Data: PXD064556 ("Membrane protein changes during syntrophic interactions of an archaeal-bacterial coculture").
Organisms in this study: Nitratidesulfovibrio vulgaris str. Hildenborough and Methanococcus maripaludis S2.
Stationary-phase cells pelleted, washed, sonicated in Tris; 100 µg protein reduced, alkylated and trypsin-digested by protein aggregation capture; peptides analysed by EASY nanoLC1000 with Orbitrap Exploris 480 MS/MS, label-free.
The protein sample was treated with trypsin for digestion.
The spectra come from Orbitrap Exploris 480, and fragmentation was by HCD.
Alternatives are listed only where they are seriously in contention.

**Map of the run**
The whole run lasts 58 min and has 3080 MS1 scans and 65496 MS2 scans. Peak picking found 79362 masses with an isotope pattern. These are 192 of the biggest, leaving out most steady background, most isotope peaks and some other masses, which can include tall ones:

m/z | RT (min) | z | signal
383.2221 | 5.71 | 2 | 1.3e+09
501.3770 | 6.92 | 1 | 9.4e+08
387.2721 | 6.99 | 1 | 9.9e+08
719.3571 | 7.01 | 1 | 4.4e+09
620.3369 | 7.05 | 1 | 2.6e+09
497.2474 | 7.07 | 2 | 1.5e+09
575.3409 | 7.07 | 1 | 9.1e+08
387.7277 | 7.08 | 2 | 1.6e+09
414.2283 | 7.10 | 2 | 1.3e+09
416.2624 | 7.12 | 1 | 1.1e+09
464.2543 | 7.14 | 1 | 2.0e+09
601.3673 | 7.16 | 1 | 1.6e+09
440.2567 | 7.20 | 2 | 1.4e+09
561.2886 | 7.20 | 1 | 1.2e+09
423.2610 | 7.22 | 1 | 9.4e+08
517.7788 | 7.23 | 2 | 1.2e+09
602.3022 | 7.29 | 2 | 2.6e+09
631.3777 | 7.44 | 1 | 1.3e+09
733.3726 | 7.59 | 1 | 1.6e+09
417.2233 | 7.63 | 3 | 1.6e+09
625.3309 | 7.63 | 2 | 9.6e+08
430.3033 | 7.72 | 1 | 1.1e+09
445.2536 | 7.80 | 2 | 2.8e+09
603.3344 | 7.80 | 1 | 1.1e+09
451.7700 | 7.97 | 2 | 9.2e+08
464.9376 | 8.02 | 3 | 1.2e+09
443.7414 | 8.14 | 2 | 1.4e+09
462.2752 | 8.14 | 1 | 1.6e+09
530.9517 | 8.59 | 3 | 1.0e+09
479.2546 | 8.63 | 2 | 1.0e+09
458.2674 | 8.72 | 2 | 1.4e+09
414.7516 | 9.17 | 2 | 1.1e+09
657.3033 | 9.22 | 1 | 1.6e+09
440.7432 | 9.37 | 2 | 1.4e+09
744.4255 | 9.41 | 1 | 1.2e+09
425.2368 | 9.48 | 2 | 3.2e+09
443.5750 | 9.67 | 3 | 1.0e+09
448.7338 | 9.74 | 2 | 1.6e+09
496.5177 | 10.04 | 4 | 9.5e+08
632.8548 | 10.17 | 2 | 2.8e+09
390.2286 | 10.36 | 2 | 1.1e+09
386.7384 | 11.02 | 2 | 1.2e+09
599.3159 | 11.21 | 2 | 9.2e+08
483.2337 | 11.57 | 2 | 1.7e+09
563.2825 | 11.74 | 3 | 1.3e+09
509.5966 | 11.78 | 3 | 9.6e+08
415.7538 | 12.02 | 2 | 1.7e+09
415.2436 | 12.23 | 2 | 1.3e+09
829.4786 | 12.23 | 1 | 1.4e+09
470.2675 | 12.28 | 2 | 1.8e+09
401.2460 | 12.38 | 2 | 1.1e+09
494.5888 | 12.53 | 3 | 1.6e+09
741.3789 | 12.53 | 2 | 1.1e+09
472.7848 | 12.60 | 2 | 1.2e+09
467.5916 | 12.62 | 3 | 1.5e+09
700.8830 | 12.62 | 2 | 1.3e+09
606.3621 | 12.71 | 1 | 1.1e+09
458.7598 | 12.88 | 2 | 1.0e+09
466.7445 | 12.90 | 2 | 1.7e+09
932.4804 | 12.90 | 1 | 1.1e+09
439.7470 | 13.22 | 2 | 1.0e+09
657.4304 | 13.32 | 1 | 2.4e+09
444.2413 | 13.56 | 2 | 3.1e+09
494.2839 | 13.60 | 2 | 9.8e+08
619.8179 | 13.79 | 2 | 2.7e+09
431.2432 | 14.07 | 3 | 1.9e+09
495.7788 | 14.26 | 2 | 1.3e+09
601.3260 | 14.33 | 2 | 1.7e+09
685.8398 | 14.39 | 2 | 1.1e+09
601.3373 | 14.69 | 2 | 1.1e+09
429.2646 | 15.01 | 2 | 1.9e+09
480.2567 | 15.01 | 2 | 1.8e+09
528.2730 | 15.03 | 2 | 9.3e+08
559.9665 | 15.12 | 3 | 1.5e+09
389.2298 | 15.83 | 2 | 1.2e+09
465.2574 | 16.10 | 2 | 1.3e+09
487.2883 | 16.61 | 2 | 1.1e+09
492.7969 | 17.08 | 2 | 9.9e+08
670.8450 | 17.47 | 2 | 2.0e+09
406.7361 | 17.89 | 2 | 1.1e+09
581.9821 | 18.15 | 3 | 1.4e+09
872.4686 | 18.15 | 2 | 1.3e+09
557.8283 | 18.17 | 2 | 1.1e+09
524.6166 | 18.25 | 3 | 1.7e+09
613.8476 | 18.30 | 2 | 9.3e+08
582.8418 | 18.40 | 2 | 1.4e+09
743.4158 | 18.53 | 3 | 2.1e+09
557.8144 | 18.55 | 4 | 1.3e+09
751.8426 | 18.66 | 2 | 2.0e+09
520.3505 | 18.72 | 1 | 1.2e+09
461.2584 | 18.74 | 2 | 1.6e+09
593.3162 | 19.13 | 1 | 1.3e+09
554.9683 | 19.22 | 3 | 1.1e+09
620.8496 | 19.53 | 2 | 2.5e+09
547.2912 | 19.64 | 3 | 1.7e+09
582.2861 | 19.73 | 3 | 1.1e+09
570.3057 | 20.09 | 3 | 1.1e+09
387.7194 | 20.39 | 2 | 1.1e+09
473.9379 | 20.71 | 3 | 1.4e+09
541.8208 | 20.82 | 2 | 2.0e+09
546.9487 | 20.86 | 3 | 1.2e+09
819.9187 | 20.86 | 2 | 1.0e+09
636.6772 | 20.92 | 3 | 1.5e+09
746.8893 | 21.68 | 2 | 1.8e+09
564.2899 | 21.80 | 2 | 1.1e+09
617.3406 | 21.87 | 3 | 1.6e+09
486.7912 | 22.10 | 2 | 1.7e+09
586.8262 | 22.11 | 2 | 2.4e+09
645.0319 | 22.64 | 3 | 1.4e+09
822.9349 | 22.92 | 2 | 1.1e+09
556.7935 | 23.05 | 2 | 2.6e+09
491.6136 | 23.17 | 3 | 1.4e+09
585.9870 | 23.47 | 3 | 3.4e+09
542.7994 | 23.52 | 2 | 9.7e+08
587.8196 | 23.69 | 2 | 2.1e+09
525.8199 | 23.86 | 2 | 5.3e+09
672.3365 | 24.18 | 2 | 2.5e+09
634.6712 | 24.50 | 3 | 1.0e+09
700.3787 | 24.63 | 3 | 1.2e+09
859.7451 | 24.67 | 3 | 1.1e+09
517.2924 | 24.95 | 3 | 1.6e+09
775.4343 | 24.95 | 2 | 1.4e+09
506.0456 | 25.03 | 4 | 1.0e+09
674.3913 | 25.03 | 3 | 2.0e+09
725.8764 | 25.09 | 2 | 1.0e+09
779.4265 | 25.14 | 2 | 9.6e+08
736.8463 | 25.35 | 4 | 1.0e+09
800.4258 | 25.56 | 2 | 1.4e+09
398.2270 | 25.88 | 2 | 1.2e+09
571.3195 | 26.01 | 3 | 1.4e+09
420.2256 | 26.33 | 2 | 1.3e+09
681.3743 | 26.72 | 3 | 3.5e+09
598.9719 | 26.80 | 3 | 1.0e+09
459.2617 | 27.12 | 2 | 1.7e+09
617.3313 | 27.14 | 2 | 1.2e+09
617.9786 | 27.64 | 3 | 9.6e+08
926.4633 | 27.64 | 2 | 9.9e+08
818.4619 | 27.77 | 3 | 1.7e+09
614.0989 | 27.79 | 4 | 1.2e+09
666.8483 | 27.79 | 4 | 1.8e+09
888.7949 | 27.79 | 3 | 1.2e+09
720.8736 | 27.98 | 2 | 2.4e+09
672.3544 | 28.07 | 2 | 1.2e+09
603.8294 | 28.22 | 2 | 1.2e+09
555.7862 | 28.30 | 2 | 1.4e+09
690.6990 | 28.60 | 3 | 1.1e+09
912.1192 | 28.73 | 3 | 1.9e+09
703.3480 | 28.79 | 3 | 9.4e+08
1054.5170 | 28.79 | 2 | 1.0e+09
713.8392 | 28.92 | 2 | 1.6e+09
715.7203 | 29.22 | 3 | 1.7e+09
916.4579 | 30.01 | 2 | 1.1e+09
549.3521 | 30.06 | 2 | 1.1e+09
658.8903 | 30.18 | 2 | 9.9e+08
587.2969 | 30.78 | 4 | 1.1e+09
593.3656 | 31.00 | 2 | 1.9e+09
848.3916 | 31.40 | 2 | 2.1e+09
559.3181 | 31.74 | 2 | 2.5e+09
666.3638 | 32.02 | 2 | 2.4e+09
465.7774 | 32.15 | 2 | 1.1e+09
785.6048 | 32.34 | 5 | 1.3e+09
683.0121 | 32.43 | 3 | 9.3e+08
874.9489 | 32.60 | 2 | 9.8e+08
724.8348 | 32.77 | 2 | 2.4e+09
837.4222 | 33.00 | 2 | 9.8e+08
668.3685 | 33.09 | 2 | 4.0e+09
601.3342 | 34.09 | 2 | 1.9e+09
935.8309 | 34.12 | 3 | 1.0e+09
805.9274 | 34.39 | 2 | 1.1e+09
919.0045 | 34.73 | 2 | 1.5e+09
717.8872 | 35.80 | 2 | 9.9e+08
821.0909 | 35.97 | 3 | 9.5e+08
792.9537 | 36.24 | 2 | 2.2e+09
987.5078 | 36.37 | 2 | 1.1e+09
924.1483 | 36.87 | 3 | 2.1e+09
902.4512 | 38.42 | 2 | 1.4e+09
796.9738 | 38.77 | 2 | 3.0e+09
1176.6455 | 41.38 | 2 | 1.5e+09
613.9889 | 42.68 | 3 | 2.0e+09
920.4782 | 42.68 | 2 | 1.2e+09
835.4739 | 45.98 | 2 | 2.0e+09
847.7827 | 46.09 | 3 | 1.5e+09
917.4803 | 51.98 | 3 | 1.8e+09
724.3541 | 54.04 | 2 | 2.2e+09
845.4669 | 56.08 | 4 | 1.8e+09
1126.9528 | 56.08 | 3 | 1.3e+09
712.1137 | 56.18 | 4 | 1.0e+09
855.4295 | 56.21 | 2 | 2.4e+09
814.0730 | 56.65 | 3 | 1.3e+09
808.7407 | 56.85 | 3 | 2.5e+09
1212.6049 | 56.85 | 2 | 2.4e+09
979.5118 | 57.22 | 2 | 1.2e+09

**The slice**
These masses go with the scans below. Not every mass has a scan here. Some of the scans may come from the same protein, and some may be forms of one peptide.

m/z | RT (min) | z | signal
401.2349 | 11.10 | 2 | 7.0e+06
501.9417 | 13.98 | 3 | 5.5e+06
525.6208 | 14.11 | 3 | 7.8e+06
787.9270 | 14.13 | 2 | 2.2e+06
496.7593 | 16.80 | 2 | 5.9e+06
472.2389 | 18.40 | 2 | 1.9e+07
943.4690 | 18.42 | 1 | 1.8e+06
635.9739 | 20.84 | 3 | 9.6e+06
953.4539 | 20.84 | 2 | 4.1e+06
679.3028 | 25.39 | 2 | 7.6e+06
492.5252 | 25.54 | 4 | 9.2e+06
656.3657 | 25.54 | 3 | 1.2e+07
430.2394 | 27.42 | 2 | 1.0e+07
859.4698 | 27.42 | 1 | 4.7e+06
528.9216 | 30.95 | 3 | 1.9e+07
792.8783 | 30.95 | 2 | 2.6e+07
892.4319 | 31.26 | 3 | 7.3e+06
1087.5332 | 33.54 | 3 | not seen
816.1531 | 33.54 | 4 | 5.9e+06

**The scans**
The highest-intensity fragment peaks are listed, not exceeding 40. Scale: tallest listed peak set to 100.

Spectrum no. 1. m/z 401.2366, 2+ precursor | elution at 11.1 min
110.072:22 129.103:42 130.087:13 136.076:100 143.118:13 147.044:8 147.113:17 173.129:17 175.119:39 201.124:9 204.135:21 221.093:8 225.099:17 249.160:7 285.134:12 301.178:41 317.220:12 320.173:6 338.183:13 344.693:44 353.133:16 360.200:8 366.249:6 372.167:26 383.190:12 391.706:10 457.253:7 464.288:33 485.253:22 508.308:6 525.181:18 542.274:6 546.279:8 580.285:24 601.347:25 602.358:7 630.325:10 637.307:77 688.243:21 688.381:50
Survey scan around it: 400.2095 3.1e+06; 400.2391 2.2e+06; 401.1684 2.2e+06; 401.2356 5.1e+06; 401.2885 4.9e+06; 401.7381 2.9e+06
Fragment annotation:
y1 +K: 147.11
y2 +G: 204.14
y3 +I: 317.22
y4 +F: 464.29
y5 +H: 601.35
y5++: 301.18
y6 +S: 688.38
y6++: 344.69
b2 +IS: 201.12
b3 +H: 338.18
b4 +F: 485.25
y1-H2O: 129.10
y1-NH3: 130.09
b3-H2O: 320.17
a2: 173.13
SH internal: 225.10
HF internal: 285.13
SHF internal: 372.17
Imm-H: 110.07
Peptide: ISHFIGK - 0.99

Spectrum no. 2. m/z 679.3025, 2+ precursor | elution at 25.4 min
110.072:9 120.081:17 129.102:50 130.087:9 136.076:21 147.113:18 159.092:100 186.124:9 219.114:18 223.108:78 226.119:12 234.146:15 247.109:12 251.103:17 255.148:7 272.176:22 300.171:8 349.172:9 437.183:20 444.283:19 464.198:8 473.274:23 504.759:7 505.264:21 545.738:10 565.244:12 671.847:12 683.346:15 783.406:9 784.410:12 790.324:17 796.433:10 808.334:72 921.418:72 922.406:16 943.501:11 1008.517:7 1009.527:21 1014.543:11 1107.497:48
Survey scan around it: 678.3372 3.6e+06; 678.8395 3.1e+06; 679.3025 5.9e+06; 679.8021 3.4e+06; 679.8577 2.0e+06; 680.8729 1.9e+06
Fragment annotation:
y1 +K: 147.11
y2 +S: 234.15
y3 +D: 349.17
y4 +D: 464.20
y5 +T: 565.24
y7 +EN: 808.33
y8 +L: 921.42
y9 +W: 1107.50
b2 +SY: 251.10
b3 +W: 437.18
y1-H2O: 129.10
y1-NH3: 130.09
y7-H2O: 790.32
y9-NH3++: 545.74
a2: 223.11
WL-CO internal: 272.18
WL internal: 300.17
Imm-Y: 136.08
Imm-W: 159.09
Peptide: SYWLENTDDSK - 0.99

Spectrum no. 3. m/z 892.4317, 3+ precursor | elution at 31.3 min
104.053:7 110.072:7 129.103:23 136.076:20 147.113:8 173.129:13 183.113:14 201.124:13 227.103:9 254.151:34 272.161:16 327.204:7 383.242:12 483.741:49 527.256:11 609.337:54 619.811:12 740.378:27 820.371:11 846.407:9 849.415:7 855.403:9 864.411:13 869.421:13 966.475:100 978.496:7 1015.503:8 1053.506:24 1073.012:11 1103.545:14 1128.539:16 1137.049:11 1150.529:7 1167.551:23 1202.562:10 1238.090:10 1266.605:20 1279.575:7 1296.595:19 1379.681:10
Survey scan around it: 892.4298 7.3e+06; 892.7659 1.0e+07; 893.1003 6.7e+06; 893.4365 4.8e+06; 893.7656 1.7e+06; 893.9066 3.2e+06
Fragment annotation:
y1 +K: 147.11
y3 +HV: 383.24
y5 +PE: 609.34
y6 +M: 740.38
y7 +E: 869.42
y8 +P: 966.48
y8++: 483.74
y9 +S: 1053.51
y9++: 527.26
y10 +N: 1167.55
y11 +E: 1296.60
y17++: 1015.50
y18++ +D: 1073.01
y19++ +Q: 1137.05
y20++ +M: 1202.56
y21++ +A: 1238.09
b2 +LS: 201.12
b3 +A: 272.16
b8: 846.41
b10 +KE: 1103.55
b11 +Y: 1266.61
b12 +I: 1379.68
b15++ +ENS: 855.40
y1-H2O: 129.10
y10-NH3: 1150.53
y11-NH3: 1279.58
y19-NH3++: 1128.54
b2-H2O: 183.11
b3-H2O: 254.15
a2: 173.13
PE internal: 227.10
Imm-M: 104.05
Imm-H: 110.07
Imm-Y: 136.08
Peptide: LSAMQDSLKEYIENSPEMPEHVK - 0.99

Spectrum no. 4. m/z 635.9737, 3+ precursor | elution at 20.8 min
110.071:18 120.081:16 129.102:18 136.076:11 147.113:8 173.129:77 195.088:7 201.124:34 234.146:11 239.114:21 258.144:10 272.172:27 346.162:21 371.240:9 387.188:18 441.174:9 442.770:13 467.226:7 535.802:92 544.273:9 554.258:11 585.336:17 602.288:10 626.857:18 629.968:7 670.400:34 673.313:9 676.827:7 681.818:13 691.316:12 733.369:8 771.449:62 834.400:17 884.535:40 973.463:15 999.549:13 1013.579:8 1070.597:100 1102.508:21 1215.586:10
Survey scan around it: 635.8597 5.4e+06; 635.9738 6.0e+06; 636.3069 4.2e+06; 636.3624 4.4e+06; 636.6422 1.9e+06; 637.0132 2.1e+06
Fragment annotation:
y1 +K: 147.11
y2 +S: 234.15
y4 +FY: 544.27
y8: 973.46
y9 +E: 1102.51
y10 +I: 1215.59
y11++ +H: 676.83
y12++ +I: 733.37
y14++ +SD: 834.40
y15+++ +H: 602.29
b2 +TH: 239.11
b4 +SD: 441.17
b5 +I: 554.26
b6 +H: 691.32
b6++: 346.16
b8++ +IE: 467.23
b12++: 681.82
y1-H2O: 129.10
parent-H2O+++: 629.97
Imm-H: 110.07
Imm-F: 120.08
Imm-Y: 136.08
Peptide: THSDIHIETAQEFYSK - 0.99

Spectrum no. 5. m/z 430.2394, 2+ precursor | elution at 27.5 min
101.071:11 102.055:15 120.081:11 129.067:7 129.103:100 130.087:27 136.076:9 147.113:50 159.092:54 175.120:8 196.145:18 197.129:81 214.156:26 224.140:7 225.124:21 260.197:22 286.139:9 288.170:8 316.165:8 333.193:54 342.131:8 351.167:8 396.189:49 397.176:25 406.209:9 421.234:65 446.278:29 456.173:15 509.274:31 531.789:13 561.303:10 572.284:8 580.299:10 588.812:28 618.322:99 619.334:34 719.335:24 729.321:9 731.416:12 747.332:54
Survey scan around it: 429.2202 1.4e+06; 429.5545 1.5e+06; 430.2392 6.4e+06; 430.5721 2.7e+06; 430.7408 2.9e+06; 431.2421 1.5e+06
Fragment annotation:
y1 +K: 147.11
y2 +W: 333.19
y3 +I: 446.28
y4 +D: 561.30
y5 +G: 618.32
y6 +L: 731.42
y1-H2O: 129.10
y1-NH3: 130.09
y2-NH3: 316.17
b2-H2O: 224.14
b2-NH3: 225.12
b4-H2O: 396.19
b4-NH3: 397.18
b5-H2O: 509.27
a1: 101.07
a2: 214.16
parent-H2O++: 421.23
LGD internal: 286.14
Imm-W: 159.09
Peptide: QLGDIWK - 0.99

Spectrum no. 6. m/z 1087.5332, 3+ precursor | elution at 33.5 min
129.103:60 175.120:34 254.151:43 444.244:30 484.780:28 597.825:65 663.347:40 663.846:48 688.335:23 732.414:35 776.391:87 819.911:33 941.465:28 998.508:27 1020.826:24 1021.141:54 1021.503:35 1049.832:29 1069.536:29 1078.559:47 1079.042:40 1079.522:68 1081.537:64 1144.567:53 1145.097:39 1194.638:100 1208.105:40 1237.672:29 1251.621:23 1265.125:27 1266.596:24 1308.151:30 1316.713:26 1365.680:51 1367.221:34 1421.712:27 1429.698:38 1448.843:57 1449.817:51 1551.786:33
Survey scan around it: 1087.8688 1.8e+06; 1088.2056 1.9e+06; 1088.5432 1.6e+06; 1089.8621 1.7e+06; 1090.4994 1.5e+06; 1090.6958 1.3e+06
Compared with scan 3, the neutral mass is about 585.30 Da heavier. The peaks in common include that scan's b11. Moved by the same mass, divided by the ion's charge: scan 3's y1 to 732.41 (y6 here), y5 to 1194.64 (y10 here), y8 to 1551.79 (y13 here), y8++ to 776.39 (y13++ here), y9++ to 819.91 (y14++ here).
Fragment annotation:
y1 +R: 175.12
y6: 732.41
y8++ +HV: 484.78
y10 +PE: 1194.64
y10++: 597.83
y11++ +M: 663.35
y13 +PE: 1551.79
y13++: 776.39
y14++ +S: 819.91
y16++ +EN: 941.47
y18++ +YI: 1079.52
y20++ +KE: 1208.11
y22++ +SL: 1308.15
y23++ +D: 1365.68
y24++ +Q: 1429.70
y26+++ +AM: 1020.83
y27+++ +S: 1049.83
b11: 1266.60
b3-H2O: 254.15
parent-H2O+++: 1081.54
DSLK internal: 444.24
y11++ isotope: 663.85
Peptide: LSAMQDSLKEYIENSPEMPEHVKNMALR - 0.99

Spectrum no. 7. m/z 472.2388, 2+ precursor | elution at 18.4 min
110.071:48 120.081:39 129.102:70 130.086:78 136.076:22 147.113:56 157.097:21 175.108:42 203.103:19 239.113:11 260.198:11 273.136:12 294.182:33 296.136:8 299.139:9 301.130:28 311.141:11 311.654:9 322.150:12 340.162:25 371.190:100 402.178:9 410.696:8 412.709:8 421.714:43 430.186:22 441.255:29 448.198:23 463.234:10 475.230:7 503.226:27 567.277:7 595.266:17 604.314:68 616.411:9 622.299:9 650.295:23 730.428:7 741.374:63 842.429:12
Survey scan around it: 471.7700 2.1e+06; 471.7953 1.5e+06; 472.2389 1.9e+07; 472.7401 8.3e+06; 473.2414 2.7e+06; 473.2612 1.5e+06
Fragment annotation:
y1 +K: 147.11
y2 +F: 294.18
y3 +F: 441.26
y4 +Y: 604.31
y5 +H: 741.37
y5++: 371.19
y6 +T: 842.43
y6++: 421.71
b2 +TT: 203.10
b3 +H: 340.16
b4 +Y: 503.23
b5 +F: 650.30
y1-H2O: 129.10
y1-NH3: 130.09
y6-H2O++: 412.71
b3-H2O: 322.15
a2: 175.11
a4: 475.23
a5: 622.30
parent-H2O++: 463.23
TH internal: 239.11
HY-CO internal: 273.14
HY internal: 301.13
YF internal: 311.14
THY internal: 402.18
HYF internal: 448.20
HYFF internal: 595.27
Imm-H: 110.07
Imm-F: 120.08
Imm-Y: 136.08
Peptide: TTHYFFK - 0.99

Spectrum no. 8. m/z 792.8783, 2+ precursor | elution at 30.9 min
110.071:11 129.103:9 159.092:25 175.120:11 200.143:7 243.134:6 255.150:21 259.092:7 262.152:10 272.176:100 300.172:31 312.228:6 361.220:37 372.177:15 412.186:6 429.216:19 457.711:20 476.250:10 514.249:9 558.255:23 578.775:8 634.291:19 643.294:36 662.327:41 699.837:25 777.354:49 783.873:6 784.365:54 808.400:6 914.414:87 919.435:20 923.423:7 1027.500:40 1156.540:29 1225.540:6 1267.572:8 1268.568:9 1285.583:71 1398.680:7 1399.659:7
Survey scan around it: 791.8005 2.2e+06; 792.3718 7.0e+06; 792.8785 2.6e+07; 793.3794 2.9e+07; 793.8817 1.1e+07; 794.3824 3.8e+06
Fragment annotation:
y1 +R: 175.12
y2 +S: 262.15
y3 +V: 361.22
y4 +D: 476.25
y5 +W: 662.33
y6 +D: 777.35
y7 +H: 914.41
y7++: 457.71
y8 +L: 1027.50
y8++: 514.25
y9 +E: 1156.54
y9++: 578.78
y10 +E: 1285.58
y10++: 643.29
y11 +I: 1398.68
y11++: 699.84
b2 +WI: 300.17
b3 +E: 429.22
b4 +E: 558.26
b6 +LH: 808.40
b7 +D: 923.42
y10-H2O: 1267.57
y10-NH3: 1268.57
y10-H2O++: 634.29
a2: 272.18
parent-H2O++: 783.87
parent-NH3++: 784.37
IE internal: 243.13
EE internal: 259.09
IEE internal: 372.18
Imm-H: 110.07
Imm-W: 159.09
Peptide: WIEELHDWDVSR - 0.99

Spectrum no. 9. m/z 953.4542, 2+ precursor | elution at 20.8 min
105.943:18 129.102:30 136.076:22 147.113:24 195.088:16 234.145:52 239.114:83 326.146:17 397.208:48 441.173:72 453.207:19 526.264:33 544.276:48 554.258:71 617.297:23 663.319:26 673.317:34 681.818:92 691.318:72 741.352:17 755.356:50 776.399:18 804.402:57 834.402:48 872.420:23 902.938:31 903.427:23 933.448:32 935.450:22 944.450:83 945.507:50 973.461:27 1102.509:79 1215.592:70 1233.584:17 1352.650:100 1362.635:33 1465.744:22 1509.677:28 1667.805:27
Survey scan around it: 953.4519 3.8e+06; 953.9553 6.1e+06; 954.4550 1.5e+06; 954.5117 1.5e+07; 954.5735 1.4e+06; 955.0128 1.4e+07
Same neutral mass as scan 4, in a different charge state and at about the same time. Recurring here: that scan's b12++, y1, y2, y4, y8, y9, y10 and y14++.
Fragment annotation:
y1 +K: 147.11
y2 +S: 234.15
y3 +Y: 397.21
y4 +F: 544.28
y5 +E: 673.32
y7 +AQ: 872.42
y8 +T: 973.46
y9 +E: 1102.51
y10 +I: 1215.59
y11 +H: 1352.65
y12 +I: 1465.74
y14 +SD: 1667.81
y14++: 834.40
y15++ +H: 902.94
b2 +TH: 239.11
b3 +S: 326.15
b4 +D: 441.17
b5 +I: 554.26
b6 +H: 691.32
b7 +I: 804.40
b8 +E: 933.45
b11 +TAQ: 1233.58
b11++: 617.30
b12 +E: 1362.64
b12++: 681.82
b13++ +F: 755.36
y1-H2O: 129.10
y4-H2O: 526.26
a6: 663.32
parent-H2O++: 944.45
HSDI internal: 453.21
Imm-Y: 136.08
Peptide: THSDIHIETAQEFYSK - 0.99

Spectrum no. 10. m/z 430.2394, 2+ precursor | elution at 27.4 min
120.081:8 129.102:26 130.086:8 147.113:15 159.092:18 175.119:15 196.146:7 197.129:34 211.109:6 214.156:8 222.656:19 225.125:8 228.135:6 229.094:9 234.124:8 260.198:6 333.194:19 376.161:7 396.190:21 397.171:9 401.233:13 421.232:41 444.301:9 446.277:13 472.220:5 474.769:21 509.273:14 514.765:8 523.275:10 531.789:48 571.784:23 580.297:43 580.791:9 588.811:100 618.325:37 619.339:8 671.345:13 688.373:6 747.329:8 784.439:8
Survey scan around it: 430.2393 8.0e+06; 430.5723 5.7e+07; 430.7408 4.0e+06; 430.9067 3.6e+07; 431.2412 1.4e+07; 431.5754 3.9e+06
Same precursor as scan 5 and at about the same time. Shared peaks include scan 5's y1, y2, y3 and y5.
Fragment annotation:
y1 +K: 147.11
y2 +W: 333.19
y3 +I: 446.28
y5 +GD: 618.33
y1-H2O: 129.10
y1-NH3: 130.09
b2-NH3: 225.13
b4-H2O: 396.19
b4-NH3: 397.17
b5-H2O: 509.27
a2: 214.16
parent-H2O++: 421.23
GDIW internal: 472.22
Imm-W: 159.09
Peptide: QLGDIWK - 0.99

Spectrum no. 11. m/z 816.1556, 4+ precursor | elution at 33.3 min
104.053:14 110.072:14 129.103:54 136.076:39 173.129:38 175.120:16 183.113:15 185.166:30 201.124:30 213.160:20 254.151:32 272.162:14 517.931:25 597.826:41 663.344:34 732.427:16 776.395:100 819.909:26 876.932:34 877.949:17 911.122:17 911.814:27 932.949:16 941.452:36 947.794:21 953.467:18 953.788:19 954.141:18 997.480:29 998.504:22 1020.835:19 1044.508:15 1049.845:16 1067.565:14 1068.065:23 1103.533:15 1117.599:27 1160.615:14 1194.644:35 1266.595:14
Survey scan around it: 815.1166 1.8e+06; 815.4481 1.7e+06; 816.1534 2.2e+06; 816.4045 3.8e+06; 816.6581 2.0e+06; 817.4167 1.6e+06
Fragment annotation:
y1 +R: 175.12
y6: 732.43
y10: 1194.64
y10++: 597.83
y11++ +M: 663.34
y13++ +PE: 776.40
y13+++: 517.93
y14++ +S: 819.91
y15++ +N: 876.93
y16++ +E: 941.45
y24+++: 953.47
y26+++ +AM: 1020.84
y27+++ +S: 1049.85
b2 +LS: 201.12
b3 +A: 272.16
b10: 1103.53
b11 +Y: 1266.60
y16-NH3++: 932.95
b2-H2O: 183.11
b3-H2O: 254.15
a2: 173.13
Imm-M: 104.05
Imm-H: 110.07
Imm-Y: 136.08
Peptide: LSAMQDSLKEYIENSPEMPEHVKNMALR at M+1 - 0.85; else LSAM(ox)QDALKEYIENSPEMPEHVKNMALR at M+1 - 0.10
The evidence is split between these peptides.

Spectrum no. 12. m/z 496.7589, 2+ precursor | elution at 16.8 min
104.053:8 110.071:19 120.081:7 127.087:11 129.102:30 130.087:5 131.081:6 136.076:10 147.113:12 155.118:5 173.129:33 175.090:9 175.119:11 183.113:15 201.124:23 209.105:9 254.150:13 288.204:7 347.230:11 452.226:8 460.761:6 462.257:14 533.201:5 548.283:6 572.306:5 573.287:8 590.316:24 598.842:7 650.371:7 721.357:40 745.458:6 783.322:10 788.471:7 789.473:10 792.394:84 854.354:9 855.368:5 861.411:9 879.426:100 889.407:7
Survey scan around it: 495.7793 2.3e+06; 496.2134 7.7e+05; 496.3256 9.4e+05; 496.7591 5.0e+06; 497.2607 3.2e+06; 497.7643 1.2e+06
Fragment annotation:
y1 +K: 147.11
y3 +SL: 347.23
y4 +D: 462.26
y5 +Q: 590.32
y6 +M: 721.36
y7 +A: 792.39
y8 +S: 879.43
b2 +LS: 201.12
y1-H2O: 129.10
y1-NH3: 130.09
y5-H2O: 572.31
y5-NH3: 573.29
y8-H2O: 861.41
b2-H2O: 183.11
b3-H2O: 254.15
a2: 173.13
Imm-M: 104.05
Peptide: LSAMQDSLK - 0.99

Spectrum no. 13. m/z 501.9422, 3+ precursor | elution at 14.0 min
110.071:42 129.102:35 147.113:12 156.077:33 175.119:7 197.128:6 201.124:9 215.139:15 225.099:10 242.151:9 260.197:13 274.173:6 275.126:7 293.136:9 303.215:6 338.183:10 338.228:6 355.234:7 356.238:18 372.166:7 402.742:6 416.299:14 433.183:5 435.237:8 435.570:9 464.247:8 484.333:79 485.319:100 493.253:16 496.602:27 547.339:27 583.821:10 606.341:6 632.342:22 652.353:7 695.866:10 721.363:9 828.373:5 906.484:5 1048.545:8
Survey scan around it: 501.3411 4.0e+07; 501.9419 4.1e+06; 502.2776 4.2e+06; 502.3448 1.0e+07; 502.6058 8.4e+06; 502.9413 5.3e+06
Against scan 1, the neutral mass is about 702.35 Da heavier. Recurring here: scan 1's b2 and b3. Shifted by that mass, divided by the ion's charge: scan 1's y2 to 906.48 (y8 here), y5++ to 652.35 (y11++ here), y6++ to 695.87 (y12++ here).
Fragment annotation:
y1 +H: 156.08
y2 +H: 293.14
y4 +TV: 493.25
y5 +I: 606.34
y6 +D: 721.36
y8 +GK: 906.48
y10++ +FI: 583.82
y11++ +H: 652.35
y11+++: 435.24
y12++ +S: 695.87
y12+++: 464.25
b2 +IS: 201.12
b3 +H: 338.18
y2-H2O: 275.13
SHF internal: 372.17
Imm-H: 110.07
y11+++ isotope: 435.57
Peptide: ISHFIGKDITVHH - 0.99

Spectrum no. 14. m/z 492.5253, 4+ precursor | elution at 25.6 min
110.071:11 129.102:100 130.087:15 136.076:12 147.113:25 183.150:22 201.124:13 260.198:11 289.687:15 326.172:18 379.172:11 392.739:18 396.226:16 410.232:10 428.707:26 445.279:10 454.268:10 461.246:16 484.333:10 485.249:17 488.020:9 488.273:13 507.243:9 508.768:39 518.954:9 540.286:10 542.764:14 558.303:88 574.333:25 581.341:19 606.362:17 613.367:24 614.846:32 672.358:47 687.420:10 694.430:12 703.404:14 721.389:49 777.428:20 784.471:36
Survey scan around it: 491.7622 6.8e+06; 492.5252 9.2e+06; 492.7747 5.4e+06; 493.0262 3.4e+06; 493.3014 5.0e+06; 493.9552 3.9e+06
Fragment annotation:
y1 +K: 147.11
y2 +I: 260.20
y4 +NA: 445.28
y8++: 508.77
y9++ +V: 558.30
y10++ +I: 614.85
y10+++: 410.23
y11++ +D: 672.36
y13++ +PI: 777.43
y1-H2O: 129.10
y1-NH3: 130.09
b4-H2O: 396.23
b6-H2O: 606.36
b7-H2O: 721.39
parent-H2O++++: 488.02
parent-NH3++++: 488.27
PID internal: 326.17
KPID internal: 454.27
Imm-H: 110.07
Imm-Y: 136.08
Peptide: EGVKPIDIVDRYHNAIK - 0.99
Likely co-fragmented peptide: GKQAPVIPLITGQR [z=3] - y4 461.25, y5 574.33, b6 581.34, y6 687.42, b7 694.43, y7 784.47

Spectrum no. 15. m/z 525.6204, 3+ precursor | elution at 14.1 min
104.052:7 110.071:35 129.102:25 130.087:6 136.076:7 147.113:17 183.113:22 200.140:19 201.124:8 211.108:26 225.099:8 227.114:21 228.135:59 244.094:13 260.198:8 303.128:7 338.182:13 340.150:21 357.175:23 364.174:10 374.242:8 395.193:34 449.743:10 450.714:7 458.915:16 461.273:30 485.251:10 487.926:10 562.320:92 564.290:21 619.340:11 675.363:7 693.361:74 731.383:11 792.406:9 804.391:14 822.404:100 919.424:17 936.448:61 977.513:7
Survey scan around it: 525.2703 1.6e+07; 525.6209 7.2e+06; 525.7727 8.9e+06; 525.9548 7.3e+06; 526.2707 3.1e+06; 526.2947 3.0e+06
Relative to scan 13, the neutral mass is about 71.03 Da heavier. Recurring here: that scan's b2 and b3. Moved by the same mass: that scan's y1 to 227.11 (y2 here), y2 to 364.17 (y3 here), y4 to 564.29 (y5 here), y6 to 792.41 (y7 here), y8 to 977.51 (y9 here).
Fragment annotation:
y2 +HA: 227.11
y3 +H: 364.17
y5 +TV: 564.29
y7 +DI: 792.41
y9 +GK: 977.51
y11++ +FI: 619.34
y12+++ +H: 458.92
y13++ +S: 731.38
y13+++: 487.93
b2 +IS: 201.12
b3 +H: 338.18
b4 +F: 485.25
b8++: 449.74
b2-H2O: 183.11
Imm-H: 110.07
Peptide: ISHFIGKDITVHHA - 0.99

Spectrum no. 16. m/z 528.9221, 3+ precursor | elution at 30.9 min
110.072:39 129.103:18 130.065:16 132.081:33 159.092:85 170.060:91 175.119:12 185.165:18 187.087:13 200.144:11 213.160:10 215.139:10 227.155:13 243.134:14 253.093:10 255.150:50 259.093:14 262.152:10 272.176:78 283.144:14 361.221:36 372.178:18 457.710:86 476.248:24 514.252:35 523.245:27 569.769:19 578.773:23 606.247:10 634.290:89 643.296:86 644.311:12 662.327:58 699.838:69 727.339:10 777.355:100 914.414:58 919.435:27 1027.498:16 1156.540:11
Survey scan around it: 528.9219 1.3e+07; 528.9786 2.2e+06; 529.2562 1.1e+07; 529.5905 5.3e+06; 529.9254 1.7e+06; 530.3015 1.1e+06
The same neutral mass as scan 8, at another charge and at about the same time. The peaks in common include scan 8's y7, y7++, y8, y8++, y9, y9++, y10++ and y11++.
Fragment annotation:
y1 +R: 175.12
y2 +S: 262.15
y3 +V: 361.22
y4 +D: 476.25
y5 +W: 662.33
y6 +D: 777.36
y7 +H: 914.41
y7++: 457.71
y8 +L: 1027.50
y8++: 514.25
y9 +E: 1156.54
y9++: 578.77
y10++ +E: 643.30
y11++ +I: 699.84
y5-H2O: 644.31
y9-H2O++: 569.77
y10-H2O++: 634.29
a2: 272.18
parent-NH3+++: 523.25
IE-CO internal: 215.14
IE internal: 243.13
HD internal: 253.09
EE internal: 259.09
IEE internal: 372.18
Imm-H: 110.07
Imm-W: 159.09
Peptide: WIEELHDWDVSR - 0.99

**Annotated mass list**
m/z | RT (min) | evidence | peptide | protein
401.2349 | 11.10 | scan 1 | ISHFIGK | metG
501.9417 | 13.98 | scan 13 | ISHFIGKDITVHH | metG
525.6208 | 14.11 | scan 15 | ISHFIGKDITVHHA | metG
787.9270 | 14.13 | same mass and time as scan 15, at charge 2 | ISHFIGKDITVHHA | metG
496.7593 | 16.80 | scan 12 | LSAMQDSLK | metG
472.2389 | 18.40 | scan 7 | TTHYFFK | metG
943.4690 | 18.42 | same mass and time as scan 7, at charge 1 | TTHYFFK | metG
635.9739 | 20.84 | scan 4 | THSDIHIETAQEFYSK | metG
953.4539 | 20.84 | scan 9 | THSDIHIETAQEFYSK | metG
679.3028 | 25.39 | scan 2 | SYWLENTDDSK | metG
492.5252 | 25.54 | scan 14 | EGVKPIDIVDRYHNAIK | metG
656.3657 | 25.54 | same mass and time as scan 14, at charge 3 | EGVKPIDIVDRYHNAIK | metG
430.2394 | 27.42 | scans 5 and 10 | QLGDIWK | metG
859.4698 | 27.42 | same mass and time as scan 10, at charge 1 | QLGDIWK | metG
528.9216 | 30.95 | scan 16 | WIEELHDWDVSR | metG
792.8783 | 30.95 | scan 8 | WIEELHDWDVSR | metG
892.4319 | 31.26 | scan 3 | LSAMQDSLKEYIENSPEMPEHVK | metG
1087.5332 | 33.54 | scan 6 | LSAMQDSLKEYIENSPEMPEHVKNMALR | metG
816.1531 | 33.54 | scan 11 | LSAMQDSLKEYIENSPEMPEHVKNMALR at M+1 | metG

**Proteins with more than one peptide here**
- Scans 1, 2, 3, 4, 5, 6, 7, 8, 9, 10, 11, 12, 13, 14, 15 and 16: 12 peptides of Methionine--tRNA ligase (metG, Q6M0E5). These scans cover residues 62-78, 94-109, 183-229 and 261-292 of its 663 residues.